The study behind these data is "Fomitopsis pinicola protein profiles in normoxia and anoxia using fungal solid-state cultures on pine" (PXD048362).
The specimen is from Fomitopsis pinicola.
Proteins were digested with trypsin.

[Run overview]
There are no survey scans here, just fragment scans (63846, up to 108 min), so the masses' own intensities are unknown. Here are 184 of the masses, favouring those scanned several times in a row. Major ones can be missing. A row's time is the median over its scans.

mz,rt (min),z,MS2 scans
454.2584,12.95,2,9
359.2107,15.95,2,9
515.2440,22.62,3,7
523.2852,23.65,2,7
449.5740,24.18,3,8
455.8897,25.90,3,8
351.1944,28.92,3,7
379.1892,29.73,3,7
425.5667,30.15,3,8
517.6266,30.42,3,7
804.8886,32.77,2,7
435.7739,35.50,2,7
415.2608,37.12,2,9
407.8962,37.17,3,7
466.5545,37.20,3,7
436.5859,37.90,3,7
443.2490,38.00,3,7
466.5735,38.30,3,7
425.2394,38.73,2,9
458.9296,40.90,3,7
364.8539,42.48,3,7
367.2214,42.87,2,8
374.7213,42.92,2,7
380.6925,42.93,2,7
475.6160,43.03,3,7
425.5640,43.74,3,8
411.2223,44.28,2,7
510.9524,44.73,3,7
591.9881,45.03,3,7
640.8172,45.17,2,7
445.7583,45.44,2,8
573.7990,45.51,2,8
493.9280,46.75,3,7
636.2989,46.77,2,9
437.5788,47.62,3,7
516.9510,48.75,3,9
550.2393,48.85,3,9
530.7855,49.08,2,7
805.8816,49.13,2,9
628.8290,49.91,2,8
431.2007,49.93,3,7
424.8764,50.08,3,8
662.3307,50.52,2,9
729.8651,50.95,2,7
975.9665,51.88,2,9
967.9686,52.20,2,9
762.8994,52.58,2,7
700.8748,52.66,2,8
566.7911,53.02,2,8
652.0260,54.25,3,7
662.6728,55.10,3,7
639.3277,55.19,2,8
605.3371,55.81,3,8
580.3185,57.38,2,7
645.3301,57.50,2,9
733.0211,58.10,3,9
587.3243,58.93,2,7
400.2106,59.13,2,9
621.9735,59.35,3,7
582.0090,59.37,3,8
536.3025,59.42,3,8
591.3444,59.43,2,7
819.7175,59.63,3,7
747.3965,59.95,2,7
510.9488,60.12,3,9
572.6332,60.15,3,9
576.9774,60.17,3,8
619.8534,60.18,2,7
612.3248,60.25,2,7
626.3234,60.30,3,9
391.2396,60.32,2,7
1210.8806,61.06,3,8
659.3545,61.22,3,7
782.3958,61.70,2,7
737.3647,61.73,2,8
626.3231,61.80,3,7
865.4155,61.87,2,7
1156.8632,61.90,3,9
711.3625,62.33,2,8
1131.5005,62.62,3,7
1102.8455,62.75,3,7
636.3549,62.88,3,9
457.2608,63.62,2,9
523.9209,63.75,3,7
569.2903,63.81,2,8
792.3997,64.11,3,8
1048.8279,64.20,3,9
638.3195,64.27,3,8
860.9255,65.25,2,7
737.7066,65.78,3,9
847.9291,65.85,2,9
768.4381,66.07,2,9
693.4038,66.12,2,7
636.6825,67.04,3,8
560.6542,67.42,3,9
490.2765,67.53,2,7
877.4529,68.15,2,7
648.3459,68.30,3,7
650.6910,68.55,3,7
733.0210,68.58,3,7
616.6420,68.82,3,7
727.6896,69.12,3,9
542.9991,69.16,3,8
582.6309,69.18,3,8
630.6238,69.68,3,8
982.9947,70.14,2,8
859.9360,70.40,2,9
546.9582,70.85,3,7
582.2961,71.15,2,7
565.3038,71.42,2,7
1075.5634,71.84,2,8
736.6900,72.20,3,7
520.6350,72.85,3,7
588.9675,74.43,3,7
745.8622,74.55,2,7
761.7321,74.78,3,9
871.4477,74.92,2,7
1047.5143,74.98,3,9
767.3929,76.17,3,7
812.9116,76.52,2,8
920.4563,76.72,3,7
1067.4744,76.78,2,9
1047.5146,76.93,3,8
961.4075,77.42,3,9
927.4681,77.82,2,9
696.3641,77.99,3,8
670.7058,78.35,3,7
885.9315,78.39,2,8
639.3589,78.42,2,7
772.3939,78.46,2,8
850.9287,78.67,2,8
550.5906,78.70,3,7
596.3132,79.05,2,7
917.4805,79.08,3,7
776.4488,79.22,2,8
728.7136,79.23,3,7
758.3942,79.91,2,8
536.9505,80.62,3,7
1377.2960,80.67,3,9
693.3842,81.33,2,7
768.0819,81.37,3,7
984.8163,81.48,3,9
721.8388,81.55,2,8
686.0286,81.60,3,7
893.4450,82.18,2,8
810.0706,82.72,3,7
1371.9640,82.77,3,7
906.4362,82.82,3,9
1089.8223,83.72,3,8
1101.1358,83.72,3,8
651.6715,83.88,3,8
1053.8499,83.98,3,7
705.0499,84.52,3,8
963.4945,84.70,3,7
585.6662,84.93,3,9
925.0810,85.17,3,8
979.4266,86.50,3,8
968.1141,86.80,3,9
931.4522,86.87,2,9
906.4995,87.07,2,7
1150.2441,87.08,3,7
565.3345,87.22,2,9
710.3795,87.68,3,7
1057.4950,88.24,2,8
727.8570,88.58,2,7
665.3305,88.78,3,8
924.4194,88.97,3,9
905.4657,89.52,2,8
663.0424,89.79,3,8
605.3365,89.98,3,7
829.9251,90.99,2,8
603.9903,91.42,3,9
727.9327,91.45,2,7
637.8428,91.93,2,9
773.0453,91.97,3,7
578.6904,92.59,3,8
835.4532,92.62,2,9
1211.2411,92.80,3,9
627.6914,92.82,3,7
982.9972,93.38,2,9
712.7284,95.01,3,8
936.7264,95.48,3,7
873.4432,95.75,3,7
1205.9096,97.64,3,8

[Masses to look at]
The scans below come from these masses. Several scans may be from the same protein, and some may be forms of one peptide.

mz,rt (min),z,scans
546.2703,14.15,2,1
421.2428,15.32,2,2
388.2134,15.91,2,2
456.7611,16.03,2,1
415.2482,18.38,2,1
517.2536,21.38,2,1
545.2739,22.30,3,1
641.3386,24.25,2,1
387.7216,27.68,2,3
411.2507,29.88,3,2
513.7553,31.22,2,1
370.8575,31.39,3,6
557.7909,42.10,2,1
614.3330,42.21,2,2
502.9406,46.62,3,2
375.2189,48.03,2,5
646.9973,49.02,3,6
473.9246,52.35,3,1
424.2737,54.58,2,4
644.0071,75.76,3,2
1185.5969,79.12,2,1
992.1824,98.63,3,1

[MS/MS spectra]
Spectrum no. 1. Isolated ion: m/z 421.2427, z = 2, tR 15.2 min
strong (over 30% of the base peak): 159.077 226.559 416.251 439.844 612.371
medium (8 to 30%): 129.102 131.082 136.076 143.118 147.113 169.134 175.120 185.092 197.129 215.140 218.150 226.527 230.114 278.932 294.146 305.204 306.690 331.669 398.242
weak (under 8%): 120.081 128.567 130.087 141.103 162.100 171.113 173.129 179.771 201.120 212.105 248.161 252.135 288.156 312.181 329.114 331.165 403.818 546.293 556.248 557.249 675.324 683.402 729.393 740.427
Call: TGAPVPTAK [very strong]
Marked peaks:
- b2+, 159.077
- y4+, 416.251
- y6+, 612.371
- PV-CO internal, 169.134
- y1-H2O+, 129.102
- PV internal, 197.129
- b3+, 230.114
- y6++, 306.690
- a2+, 131.082
- y1+, 147.113
- y2+, 218.150
- y4-H2O+, 398.242
- y8+, 740.427
- y7+, 683.402
- y1-NH3+, 130.087
- b3-H2O+, 212.105

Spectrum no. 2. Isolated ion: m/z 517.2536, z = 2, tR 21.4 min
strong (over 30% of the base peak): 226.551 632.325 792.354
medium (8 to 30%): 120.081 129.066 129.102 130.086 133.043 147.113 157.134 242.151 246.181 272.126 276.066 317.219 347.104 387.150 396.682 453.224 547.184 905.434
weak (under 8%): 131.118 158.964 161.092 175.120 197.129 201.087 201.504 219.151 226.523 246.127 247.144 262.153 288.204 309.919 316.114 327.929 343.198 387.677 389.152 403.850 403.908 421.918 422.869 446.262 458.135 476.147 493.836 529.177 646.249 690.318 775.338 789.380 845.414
Call: GAIC(+57.02)DAEAVK [very strong]
Marked peaks:
- y7+, 792.354
- y6+, 632.325
- y1+, 147.113
- y3+, 317.219
- imm C(cam), 133.043
- b2+, 129.066
- y1-H2O+, 129.102
- DAEA internal, 387.150
- y8+, 905.434
- y2+, 246.181
- C(+57.02)D internal, 276.066
- y1-NH3+, 130.086
- y8++, 453.224
- C(+57.02)DA internal, 347.104
- b3+, 242.151
- AEA internal, 272.126
- y7++, 396.682
- C(+57.02)DAE internal, 476.147
- DAE internal, 316.114
- y7-NH3+, 775.338
- y4+, 446.262
- AE internal, 201.087
- IC(+57.02)D internal, 389.152
- y7-H2O++, 387.677

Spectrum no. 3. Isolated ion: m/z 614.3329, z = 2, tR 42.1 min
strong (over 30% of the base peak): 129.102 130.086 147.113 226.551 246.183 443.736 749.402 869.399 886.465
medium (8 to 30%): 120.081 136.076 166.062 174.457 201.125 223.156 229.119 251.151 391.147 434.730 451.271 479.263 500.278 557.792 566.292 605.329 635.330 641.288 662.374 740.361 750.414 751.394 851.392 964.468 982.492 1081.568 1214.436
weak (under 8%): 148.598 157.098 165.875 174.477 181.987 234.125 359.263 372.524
Call: IDLHSSSEIVK [very strong]
Marked peaks:
- y7+, 749.402
- y1+, 147.113
- y8++, 443.736
- y1-H2O+, 129.102
- b8+, 869.399
- y1-NH3+, 130.086
- y8+, 886.465
- y2+, 246.183
- b2+, 229.119
- b8-H2O+, 851.392
- y10++, 557.792
- y9++, 500.278
- LH internal, 251.151
- y6+, 662.374
- b9+, 982.492
- b4+, 479.263
- a4+, 451.271
- LH-CO internal, 223.156
- b7+, 740.361
- a2+, 201.125
- SSSE internal, 391.147
- y8-H2O++, 434.730
- b10+, 1081.568
- b5+, 566.292
- b9-H2O+, 964.468
- prec-H2O++, 605.329
- y3+, 359.263

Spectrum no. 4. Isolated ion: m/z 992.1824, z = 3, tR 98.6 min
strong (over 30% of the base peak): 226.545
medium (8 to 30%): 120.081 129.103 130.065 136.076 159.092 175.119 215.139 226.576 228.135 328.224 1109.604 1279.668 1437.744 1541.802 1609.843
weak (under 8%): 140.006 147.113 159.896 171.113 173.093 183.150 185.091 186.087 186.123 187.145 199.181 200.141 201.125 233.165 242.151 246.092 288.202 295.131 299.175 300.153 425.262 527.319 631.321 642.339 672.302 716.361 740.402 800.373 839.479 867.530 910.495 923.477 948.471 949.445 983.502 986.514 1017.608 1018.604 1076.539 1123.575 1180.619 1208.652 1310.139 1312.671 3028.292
Call: not identified

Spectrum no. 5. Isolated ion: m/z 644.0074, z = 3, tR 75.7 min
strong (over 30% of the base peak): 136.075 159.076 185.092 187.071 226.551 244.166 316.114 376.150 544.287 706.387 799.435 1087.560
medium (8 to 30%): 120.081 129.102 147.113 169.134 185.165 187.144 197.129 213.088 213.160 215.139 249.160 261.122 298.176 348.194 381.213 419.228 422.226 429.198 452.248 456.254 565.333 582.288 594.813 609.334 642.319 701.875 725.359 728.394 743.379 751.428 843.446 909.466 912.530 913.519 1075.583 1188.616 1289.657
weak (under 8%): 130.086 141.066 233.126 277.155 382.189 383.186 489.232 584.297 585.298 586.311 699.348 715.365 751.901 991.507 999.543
Call: DAEIVITTPFHPGYLTR [very strong]
Marked peaks:
- imm Y, 136.075
- y6+, 706.387
- b3+, 316.114
- b2+, 187.071
- y14-NH3++, 799.435
- b10+, 1087.560
- y9++, 544.287
- a2+, 159.076
- IT-H2O internal, 197.129
- IV-CO internal, 185.165
- b4+, 429.198
- IT internal, 215.139
- b8+, 843.446
- y12++, 701.875
- y11+, 1289.657
- imm F, 120.081
- IV internal, 213.160
- y10++, 594.813
- y7++, 422.226
- YL-CO internal, 249.160
- IT-CO internal, 187.144
- y10+, 1188.616
- y5+, 609.334
- YL internal, 277.155
- PFH internal, 382.189
Likely interfering peptide: DPYLAYIAYAK (2+), giving y1+ 147.113, b2+ 213.088, b3+ 376.150, y3+ 381.213, y4+ 452.248, b4+ 489.232, y5+ 565.333, y6+ 728.394, y9+ 1075.583

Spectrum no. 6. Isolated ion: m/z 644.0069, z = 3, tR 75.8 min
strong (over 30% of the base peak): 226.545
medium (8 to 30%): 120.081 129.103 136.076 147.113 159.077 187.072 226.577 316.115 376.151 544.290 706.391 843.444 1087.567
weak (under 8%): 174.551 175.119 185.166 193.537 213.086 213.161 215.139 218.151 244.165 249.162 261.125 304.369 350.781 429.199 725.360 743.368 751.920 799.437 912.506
Same precursor as scan 5 and at about the same time. Shared peaks include scan 5's b2+, b3+, b4+, b8+, b10+, y6+ and y9++.
Call: DAEIVITTPFHPGYLTR [strong]
Marked peaks:
- imm Y, 136.076
- b3+, 316.115
- y6+, 706.391
- b2+, 187.072
- b10+, 1087.567
- imm F, 120.081
- a2+, 159.077
- y9++, 544.290
- b8+, 843.444
- y14-NH3++, 799.437
- IV-CO internal, 185.166
- b4+, 429.199
- y1+, 175.119
- IT internal, 215.139
- IV internal, 213.161

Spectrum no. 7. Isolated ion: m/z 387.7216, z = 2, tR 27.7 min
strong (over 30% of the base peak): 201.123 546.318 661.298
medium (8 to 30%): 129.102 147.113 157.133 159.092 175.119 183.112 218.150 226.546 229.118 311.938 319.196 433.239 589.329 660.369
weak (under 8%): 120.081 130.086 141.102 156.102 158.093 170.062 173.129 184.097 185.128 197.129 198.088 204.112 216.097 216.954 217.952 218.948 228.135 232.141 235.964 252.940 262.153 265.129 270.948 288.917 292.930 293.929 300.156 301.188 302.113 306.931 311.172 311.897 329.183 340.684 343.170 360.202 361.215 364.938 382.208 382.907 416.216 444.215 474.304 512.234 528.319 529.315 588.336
Call: DLLNTAK [strong]
Marked peaks:
- a2+, 201.123
- y5+, 546.318
- b2+, 229.118
- y1-H2O+, 129.102
- y4+, 433.239
- y1+, 147.113
- y2+, 218.150
- y3+, 319.196
- y4-NH3+, 416.216
- LNT internal, 329.183
- y1-NH3+, 130.086
- LNT-H2O internal, 311.172
- y5-H2O+, 528.319
- y3-H2O+, 301.188

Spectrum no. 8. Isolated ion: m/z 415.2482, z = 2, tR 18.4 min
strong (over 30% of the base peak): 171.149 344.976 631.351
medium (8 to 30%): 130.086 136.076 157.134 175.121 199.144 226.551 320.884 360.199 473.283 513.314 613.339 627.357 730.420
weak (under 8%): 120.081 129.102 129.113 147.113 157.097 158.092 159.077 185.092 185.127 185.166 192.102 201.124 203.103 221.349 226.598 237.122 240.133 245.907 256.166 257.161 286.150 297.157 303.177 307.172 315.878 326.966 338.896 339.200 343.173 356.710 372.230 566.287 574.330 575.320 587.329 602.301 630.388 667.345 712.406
Call: VVGTIGAGR [very strong]
Marked peaks:
- y7+, 631.351
- a2+, 171.149
- y4+, 360.199
- b2+, 199.144
- y8+, 730.420
- y5+, 473.283
- y1+, 175.121
- y7-H2O+, 613.339
- VG-CO internal, 129.102
- y6+, 574.330
- y4-NH3+, 343.173
- b3+, 256.166
- y3+, 303.177
- y7-H2O++, 307.172
- VG internal, 157.097
- y8-H2O+, 712.406
- b4-H2O+, 339.200
- y1-NH3+, 158.092
- y3-NH3+, 286.150
- GT internal, 159.077
- imm R, 129.113
- y8-H2O++, 356.710

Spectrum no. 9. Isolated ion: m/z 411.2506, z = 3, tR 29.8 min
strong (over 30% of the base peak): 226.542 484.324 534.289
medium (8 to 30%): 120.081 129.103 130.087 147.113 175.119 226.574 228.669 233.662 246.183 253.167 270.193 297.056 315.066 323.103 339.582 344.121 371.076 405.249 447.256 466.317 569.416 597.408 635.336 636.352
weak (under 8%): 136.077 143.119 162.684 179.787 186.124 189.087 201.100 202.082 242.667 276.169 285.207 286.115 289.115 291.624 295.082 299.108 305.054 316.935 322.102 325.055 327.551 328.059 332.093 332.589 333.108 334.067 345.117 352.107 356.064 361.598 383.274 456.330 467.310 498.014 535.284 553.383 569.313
Call: IRITLTSSNVK [very strong]
Marked peaks:
- b4+, 484.324
- y5+, 534.289
- y6+, 635.336
- y1-H2O+, 129.103
- b5+, 597.408
- a5+, 569.416
- b4-H2O+, 466.317
- b2-NH3+, 253.167
- y4+, 447.256
- b2+, 270.193
- prec-H2O+++, 405.249
- y1+, 147.113
- b4-H2O++, 233.662
- y1-NH3+, 130.087
- y2+, 246.183
- b4++, 242.667
- SSN internal, 289.115
- b3+, 383.274
- a4+, 456.330

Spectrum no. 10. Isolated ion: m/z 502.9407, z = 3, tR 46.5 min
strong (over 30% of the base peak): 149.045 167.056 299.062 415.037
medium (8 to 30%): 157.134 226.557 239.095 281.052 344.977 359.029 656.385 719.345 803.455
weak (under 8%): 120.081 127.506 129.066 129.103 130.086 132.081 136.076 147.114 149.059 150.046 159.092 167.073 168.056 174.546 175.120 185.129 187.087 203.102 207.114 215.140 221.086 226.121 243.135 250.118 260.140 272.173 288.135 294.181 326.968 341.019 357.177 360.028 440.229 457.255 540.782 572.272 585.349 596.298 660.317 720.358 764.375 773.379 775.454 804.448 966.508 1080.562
Call: AILENYFAGRPQK [strong]
Marked peaks:
- a2+, 157.134
- y7+, 803.455
- y6+, 656.385
- imm Y, 136.076
- y1-H2O+, 129.103
- b2+, 185.129
- imm F, 120.081
- y5+, 585.349
- y9+, 1080.562
- y1+, 147.114
- y1-NH3+, 130.086
- y10-H2O++, 596.298
- y9++, 540.782

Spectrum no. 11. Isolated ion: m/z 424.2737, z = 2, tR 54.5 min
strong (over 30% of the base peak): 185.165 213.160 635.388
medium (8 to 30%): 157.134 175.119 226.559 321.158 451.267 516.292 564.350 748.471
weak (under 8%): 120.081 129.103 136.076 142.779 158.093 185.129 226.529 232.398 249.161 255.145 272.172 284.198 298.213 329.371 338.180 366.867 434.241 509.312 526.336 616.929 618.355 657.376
Call: VLAILYR [very strong]
Marked peaks:
- y5+, 635.388
- a2+, 185.165
- b2+, 213.160
- y6+, 748.471
- y4+, 564.350
- y1+, 175.119
- y3+, 451.267
- y2-NH3+, 321.158
- LA-CO internal, 157.134
- LA internal, 185.129
- b3+, 284.198
- y3-NH3+, 434.241
- LAI internal, 298.213
- y2+, 338.180
- imm Y, 136.076
- y5-NH3+, 618.355
- y1-NH3+, 158.093

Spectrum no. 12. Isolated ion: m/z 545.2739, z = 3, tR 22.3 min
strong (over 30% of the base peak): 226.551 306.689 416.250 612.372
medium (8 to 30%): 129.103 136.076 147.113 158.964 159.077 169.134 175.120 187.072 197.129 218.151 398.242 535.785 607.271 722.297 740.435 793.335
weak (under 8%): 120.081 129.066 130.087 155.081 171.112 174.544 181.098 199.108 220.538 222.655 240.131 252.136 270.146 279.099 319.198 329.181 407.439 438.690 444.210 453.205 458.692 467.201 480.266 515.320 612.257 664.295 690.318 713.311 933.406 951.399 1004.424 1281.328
Relative to scan 1, the neutral mass is about 792.33 Da heavier. The peaks in common include scan 1's y1+, y2+, y4+, y6+, y6++ and y8+. Shifted by that mass: scan 1's b2+ to 951.399 (b9+ here).
Call: GEKEYDATGAPVPTAK [very strong]
Marked peaks:
- y4+, 416.250
- y6+, 612.372
- y6++, 306.689
- y1-H2O+, 129.103
- imm Y, 136.076
- a2+, 159.077
- PV-CO internal, 169.134
- y8+, 740.435
- PV internal, 197.129
- y4-H2O+, 398.242
- y2+, 218.151
- b6+, 722.297
- b2+, 187.072
- b7+, 793.335
- y1+, 147.113
- b5+, 607.271
- y5+, 515.320
- y3+, 319.198
- b9+, 951.399
- b9-H2O++, 467.201
- PTA-H2O internal, 252.136
- GA internal, 129.066
- y1-NH3+, 130.087
- PT-H2O internal, 181.098
- b4+, 444.210
- b8-H2O++, 438.690
- b10-H2O+, 1004.424
- PT internal, 199.108
- b9-H2O+, 933.406
- PT-CO internal, 171.112
- PTA internal, 270.146
- YD internal, 279.099

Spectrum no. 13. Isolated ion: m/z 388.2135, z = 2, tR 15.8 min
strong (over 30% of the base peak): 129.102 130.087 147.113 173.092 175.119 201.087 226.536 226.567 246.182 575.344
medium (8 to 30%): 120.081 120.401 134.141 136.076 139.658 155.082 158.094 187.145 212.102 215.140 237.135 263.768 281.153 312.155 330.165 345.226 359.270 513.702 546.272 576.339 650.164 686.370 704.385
Call: AEDTIVK [strong]
Marked peaks:
- a2+, 173.092
- y1+, 147.113
- y1-H2O+, 129.102
- y5+, 575.344
- y2+, 246.182
- y1-NH3+, 130.087
- b2+, 201.087
- DTI internal, 330.165
- y6+, 704.385
- DTI-H2O internal, 312.155
- y3+, 359.270
- y6-H2O+, 686.370

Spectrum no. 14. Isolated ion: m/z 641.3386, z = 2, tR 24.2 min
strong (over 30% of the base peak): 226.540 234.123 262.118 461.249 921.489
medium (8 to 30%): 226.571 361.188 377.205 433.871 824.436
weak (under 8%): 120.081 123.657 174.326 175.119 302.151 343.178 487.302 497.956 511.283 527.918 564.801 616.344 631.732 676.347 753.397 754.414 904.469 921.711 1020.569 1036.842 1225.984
Call: NFVPAHEQIAR [very strong]
Marked peaks:
- y8+, 921.489
- a2+, 234.123
- b2+, 262.118
- y8++, 461.249
- y6++, 377.205
- b3+, 361.188
- y7+, 824.436
- y9+, 1020.569
- y8-NH3+, 904.469
- y6+, 753.397
- y1+, 175.119
- PAHEQI internal, 676.347
- y5+, 616.344
- b3-H2O+, 343.178
- imm F, 120.081
- y4+, 487.302

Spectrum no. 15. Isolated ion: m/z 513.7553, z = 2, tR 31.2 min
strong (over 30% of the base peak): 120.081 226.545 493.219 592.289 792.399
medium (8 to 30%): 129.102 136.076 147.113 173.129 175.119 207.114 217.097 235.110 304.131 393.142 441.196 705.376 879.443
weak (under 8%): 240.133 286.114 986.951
Call: FSSIVGC(+57.02)TR [very strong]
Marked peaks:
- imm F, 120.081
- y5+, 592.289
- y7+, 792.399
- y4+, 493.219
- a2+, 207.114
- y8+, 879.443
- b2-H2O+, 217.097
- y6+, 705.376
- y1+, 175.119
- b3-H2O+, 304.131
- b2+, 235.110

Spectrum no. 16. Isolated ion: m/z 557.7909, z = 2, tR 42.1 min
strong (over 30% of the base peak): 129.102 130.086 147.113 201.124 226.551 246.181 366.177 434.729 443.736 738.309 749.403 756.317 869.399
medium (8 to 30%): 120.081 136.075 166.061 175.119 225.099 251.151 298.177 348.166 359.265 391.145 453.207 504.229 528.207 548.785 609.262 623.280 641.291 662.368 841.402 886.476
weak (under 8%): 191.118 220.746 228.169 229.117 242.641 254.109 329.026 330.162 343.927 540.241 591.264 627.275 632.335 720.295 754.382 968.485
Against scan 3, this peptide measures about 113.08 Da lighter. Recurring here: scan 3's y1+, y2+, y3+, y6+, y7+ and y8++. Moved by the same mass: that scan's b4+ to 366.177 (b3+ here), b5+ to 453.207 (b4+ here), b7+ to 627.275 (b6+ here), b8+ to 756.317 (b7+ here), b9+ to 869.399 (b8+ here).
Call: DLHSSSEIVK [very strong]
Marked peaks:
- y7+, 749.403
- y1+, 147.113
- y8++, 443.736
- y1-H2O+, 129.102
- b7+, 756.317
- y1-NH3+, 130.086
- a2+, 201.124
- b8+, 869.399
- b3+, 366.177
- y2+, 246.181
- y8-H2O++, 434.729
- b7-H2O+, 738.309
- b3-H2O+, 348.166
- y6+, 662.368
- SSSE internal, 391.145
- LH internal, 251.151
- prec-H2O++, 548.785
- HS internal, 225.099
- b4+, 453.207
- a8+, 841.402
- b6-H2O+, 609.262
- y3+, 359.265
- b6+, 627.275
- y2-H2O+, 228.169
- b5+, 540.241
- b2+, 229.117

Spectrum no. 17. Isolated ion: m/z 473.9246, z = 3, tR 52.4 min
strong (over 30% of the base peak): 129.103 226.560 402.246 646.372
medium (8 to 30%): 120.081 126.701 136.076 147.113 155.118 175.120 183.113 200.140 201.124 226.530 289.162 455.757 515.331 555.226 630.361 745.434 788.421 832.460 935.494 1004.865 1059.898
Call: NLEKFSADLINR [very strong]
Marked peaks:
- y3+, 402.246
- y4+, 515.331
- y1+, 175.120
- a2+, 200.140
- imm F, 120.081
- y8+, 935.494
- y7+, 788.421
- y2+, 289.162
- y5+, 630.361

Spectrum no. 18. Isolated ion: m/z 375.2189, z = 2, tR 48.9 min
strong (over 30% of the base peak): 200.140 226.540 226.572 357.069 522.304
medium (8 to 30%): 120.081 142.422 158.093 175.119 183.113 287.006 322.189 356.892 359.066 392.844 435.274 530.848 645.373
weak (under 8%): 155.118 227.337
Call: VGASLFR [moderate]
Marked peaks:
- y4+, 522.304
- a3+, 200.140
- imm F, 120.081
- y1+, 175.119
- y3+, 435.274
- y2+, 322.189
- y1-NH3+, 158.093

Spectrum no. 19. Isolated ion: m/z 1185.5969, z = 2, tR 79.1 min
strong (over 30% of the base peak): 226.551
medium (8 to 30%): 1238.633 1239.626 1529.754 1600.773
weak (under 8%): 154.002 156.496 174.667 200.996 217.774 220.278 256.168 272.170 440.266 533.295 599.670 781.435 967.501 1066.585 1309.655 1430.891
Call: AALESGQLAGYAGDVWNVQPAPR [strong]
Marked peaks:
- y14+, 1529.754
- y11+ 13C, 1239.626
- y11+, 1238.633
- y15+, 1600.773
- y4+, 440.266
- y12+, 1309.655
- b3+, 256.168
- y9+, 1066.585
- y8+, 967.501
- y7+, 781.435
- y2+, 272.170

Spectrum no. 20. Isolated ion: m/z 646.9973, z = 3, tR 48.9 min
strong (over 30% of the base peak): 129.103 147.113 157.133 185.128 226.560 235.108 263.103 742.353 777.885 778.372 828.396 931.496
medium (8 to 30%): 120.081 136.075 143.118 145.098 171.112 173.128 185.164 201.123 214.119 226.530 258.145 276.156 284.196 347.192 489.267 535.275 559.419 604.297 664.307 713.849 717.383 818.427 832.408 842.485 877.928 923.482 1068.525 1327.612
Call: IAVTAGVGSDHVDLDAAAEK [very strong]
Marked peaks:
- b2+, 185.128
- a2+, 157.133
- y15++, 742.353
- y1+, 147.113
- y16++, 777.885
- y1-H2O+, 129.103
- y17++, 828.396
- y3+, 347.192
- y13++, 664.307
- y2+, 276.156
- y2-H2O+, 258.145
- y8+, 832.408
- VT internal, 201.123
- y13+, 1327.612
- y10+, 1068.525
- GVG internal, 214.119
- y5+, 489.267
- AV-CO internal, 143.118
- y18++, 877.928
- y14++, 713.849
- y7+, 717.383
- VT-CO internal, 173.128
- AV internal, 171.112
- b3+, 284.196
- y6+, 604.297

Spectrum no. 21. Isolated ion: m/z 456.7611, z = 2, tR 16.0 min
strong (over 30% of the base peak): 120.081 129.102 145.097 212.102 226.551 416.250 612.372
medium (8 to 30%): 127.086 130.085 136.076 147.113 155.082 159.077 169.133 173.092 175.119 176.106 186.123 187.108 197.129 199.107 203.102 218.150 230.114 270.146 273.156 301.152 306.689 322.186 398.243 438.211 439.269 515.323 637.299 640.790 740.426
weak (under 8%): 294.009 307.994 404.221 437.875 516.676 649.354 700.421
Against scan 1, this peptide measures about 71.04 Da heavier. The peaks in common include scan 1's y1+, y2+, y4+, y6+, y6++ and y8+. Shifted by that mass: that scan's b2+ to 230.114 (b3+ here), b3+ to 301.152 (b4+ here).
Call: ATGAPVPTAK [very strong]
Marked peaks:
- y4+, 416.250
- b3-H2O+, 212.102
- y6+, 612.372
- y1-H2O+, 129.102
- a2+, 145.097
- y8+, 740.426
- y6++, 306.689
- b3+, 230.114
- b2+, 173.092
- b2-H2O+, 155.082
- y1+, 147.113
- y4-H2O+, 398.243
- PV-CO internal, 169.133
- a4+, 273.156
- TG internal, 159.077
- PV internal, 197.129
- PT internal, 199.107
- y1-NH3+, 130.085
- b4+, 301.152
- PTA internal, 270.146
- y2+, 218.150
- y5+, 515.323

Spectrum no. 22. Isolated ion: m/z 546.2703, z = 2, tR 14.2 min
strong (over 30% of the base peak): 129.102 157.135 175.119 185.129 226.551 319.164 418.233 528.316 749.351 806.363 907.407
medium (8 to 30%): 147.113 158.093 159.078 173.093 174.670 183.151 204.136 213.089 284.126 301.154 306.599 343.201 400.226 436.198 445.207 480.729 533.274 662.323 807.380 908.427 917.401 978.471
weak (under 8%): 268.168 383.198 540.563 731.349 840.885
Call: LATGSDDGSIR [very strong]
Marked peaks:
- y9+, 907.407
- y8+, 806.363
- b2+, 185.129
- a2+, 157.135
- y1+, 175.119
- y7+, 749.351
- b4+, 343.201
- y10-H2O++, 480.729
- y6+, 662.323
- y9-H2O++, 445.207
- y1-NH3+, 158.093
- b3-H2O+, 268.168

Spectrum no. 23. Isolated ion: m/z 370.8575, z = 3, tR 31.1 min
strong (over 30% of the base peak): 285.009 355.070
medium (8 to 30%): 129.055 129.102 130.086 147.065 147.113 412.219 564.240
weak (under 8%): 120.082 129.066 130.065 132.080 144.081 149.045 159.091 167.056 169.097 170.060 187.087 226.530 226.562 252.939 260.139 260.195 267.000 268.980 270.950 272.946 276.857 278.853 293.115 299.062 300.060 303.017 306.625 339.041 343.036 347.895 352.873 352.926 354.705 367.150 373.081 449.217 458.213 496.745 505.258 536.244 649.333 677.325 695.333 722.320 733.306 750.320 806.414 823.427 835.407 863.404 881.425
Call: TWDRYELK [very strong]
Marked peaks:
- y1-H2O+, 129.102
- y1+, 147.113
- y1-NH3+, 130.086
- y6++, 412.219
- a2+, 260.139
- y2+, 260.195
- imm W, 159.091
- y7++, 505.258
- y5++, 354.705
- b5+, 722.320
- y6+, 823.427
- y7-NH3++, 496.745
- y6-NH3+, 806.414

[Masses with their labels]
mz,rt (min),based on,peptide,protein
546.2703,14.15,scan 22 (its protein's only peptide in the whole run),LATGSDDGSIR,Uncharacterized protein (S8DYK0) (rests on one peptide)
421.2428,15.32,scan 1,TGAPVPTAK,40S ribosomal protein S20 (A0A165TI18)
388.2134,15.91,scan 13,AEDTIVK,Formate dehydrogenase (S8F027)
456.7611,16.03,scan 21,ATGAPVPTAK,40S ribosomal protein S20 (A0A165TI18)
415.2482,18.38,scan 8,VVGTIGAGR,Formate dehydrogenase (S8F027)
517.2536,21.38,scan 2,GAIC(+57.02)DAEAVK,Formate dehydrogenase (S8F027)
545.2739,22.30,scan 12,GEKEYDATGAPVPTAK,40S ribosomal protein S20 (A0A165TI18)
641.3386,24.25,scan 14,NFVPAHEQIAR,Formate dehydrogenase (S8F027)
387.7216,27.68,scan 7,DLLNTAK,Formate dehydrogenase (S8F027)
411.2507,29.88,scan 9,IRITLTSSNVK,40S ribosomal protein S20 (A0A165TI18)
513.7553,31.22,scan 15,FSSIVGC(+57.02)TR,Glycoside hydrolase family 88 protein (S8E1D1)
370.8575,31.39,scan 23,TWDRYELK,40S ribosomal protein S20 (A0A165TI18)
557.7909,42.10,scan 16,DLHSSSEIVK,40S ribosomal protein S20 (A0A165TI18)
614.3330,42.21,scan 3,IDLHSSSEIVK,40S ribosomal protein S20 (A0A165TI18)
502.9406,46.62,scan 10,AILENYFAGRPQK,Formate dehydrogenase (S8F027)
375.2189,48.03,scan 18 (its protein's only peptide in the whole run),VGASLFR (uncertain),"Hydrophobin (A0A165NY92), if the peptide is right (rests on one peptide)"
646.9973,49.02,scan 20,IAVTAGVGSDHVDLDAAAEK,Formate dehydrogenase (S8F027)
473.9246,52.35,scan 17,NLEKFSADLINR,40S ribosomal protein S20 (A0A165TI18)
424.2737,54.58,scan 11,VLAILYR,Formate dehydrogenase (S8F027)
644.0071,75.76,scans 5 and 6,DAEIVITTPFHPGYLTR,Formate dehydrogenase (S8F027)
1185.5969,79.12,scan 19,AALESGQLAGYAGDVWNVQPAPR,Formate dehydrogenase (S8F027)
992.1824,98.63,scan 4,not assigned,-

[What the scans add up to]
- Scans 1, 3, 9, 12, 16, 17, 21 and 23: 8 peptides of 40S ribosomal protein S20 (DAEQUDRAFT_703080, A0A165TI18, Daedalea quercina). These scans cover residues 7-22, 26-48, 82-89 and 95-105 of its 124 residues.
- Scans 2, 5, 6, 7, 8, 10, 11, 13, 14, 19 and 20: 10 peptides of Formate dehydrogenase (FOMPIDRAFT_1168917, S8F027, Fomitopsis schrenkii). These scans cover residues 3-9, 60-83, 87-106, 135-145, 164-172, 257-289 and 327-346 of its 358 residues.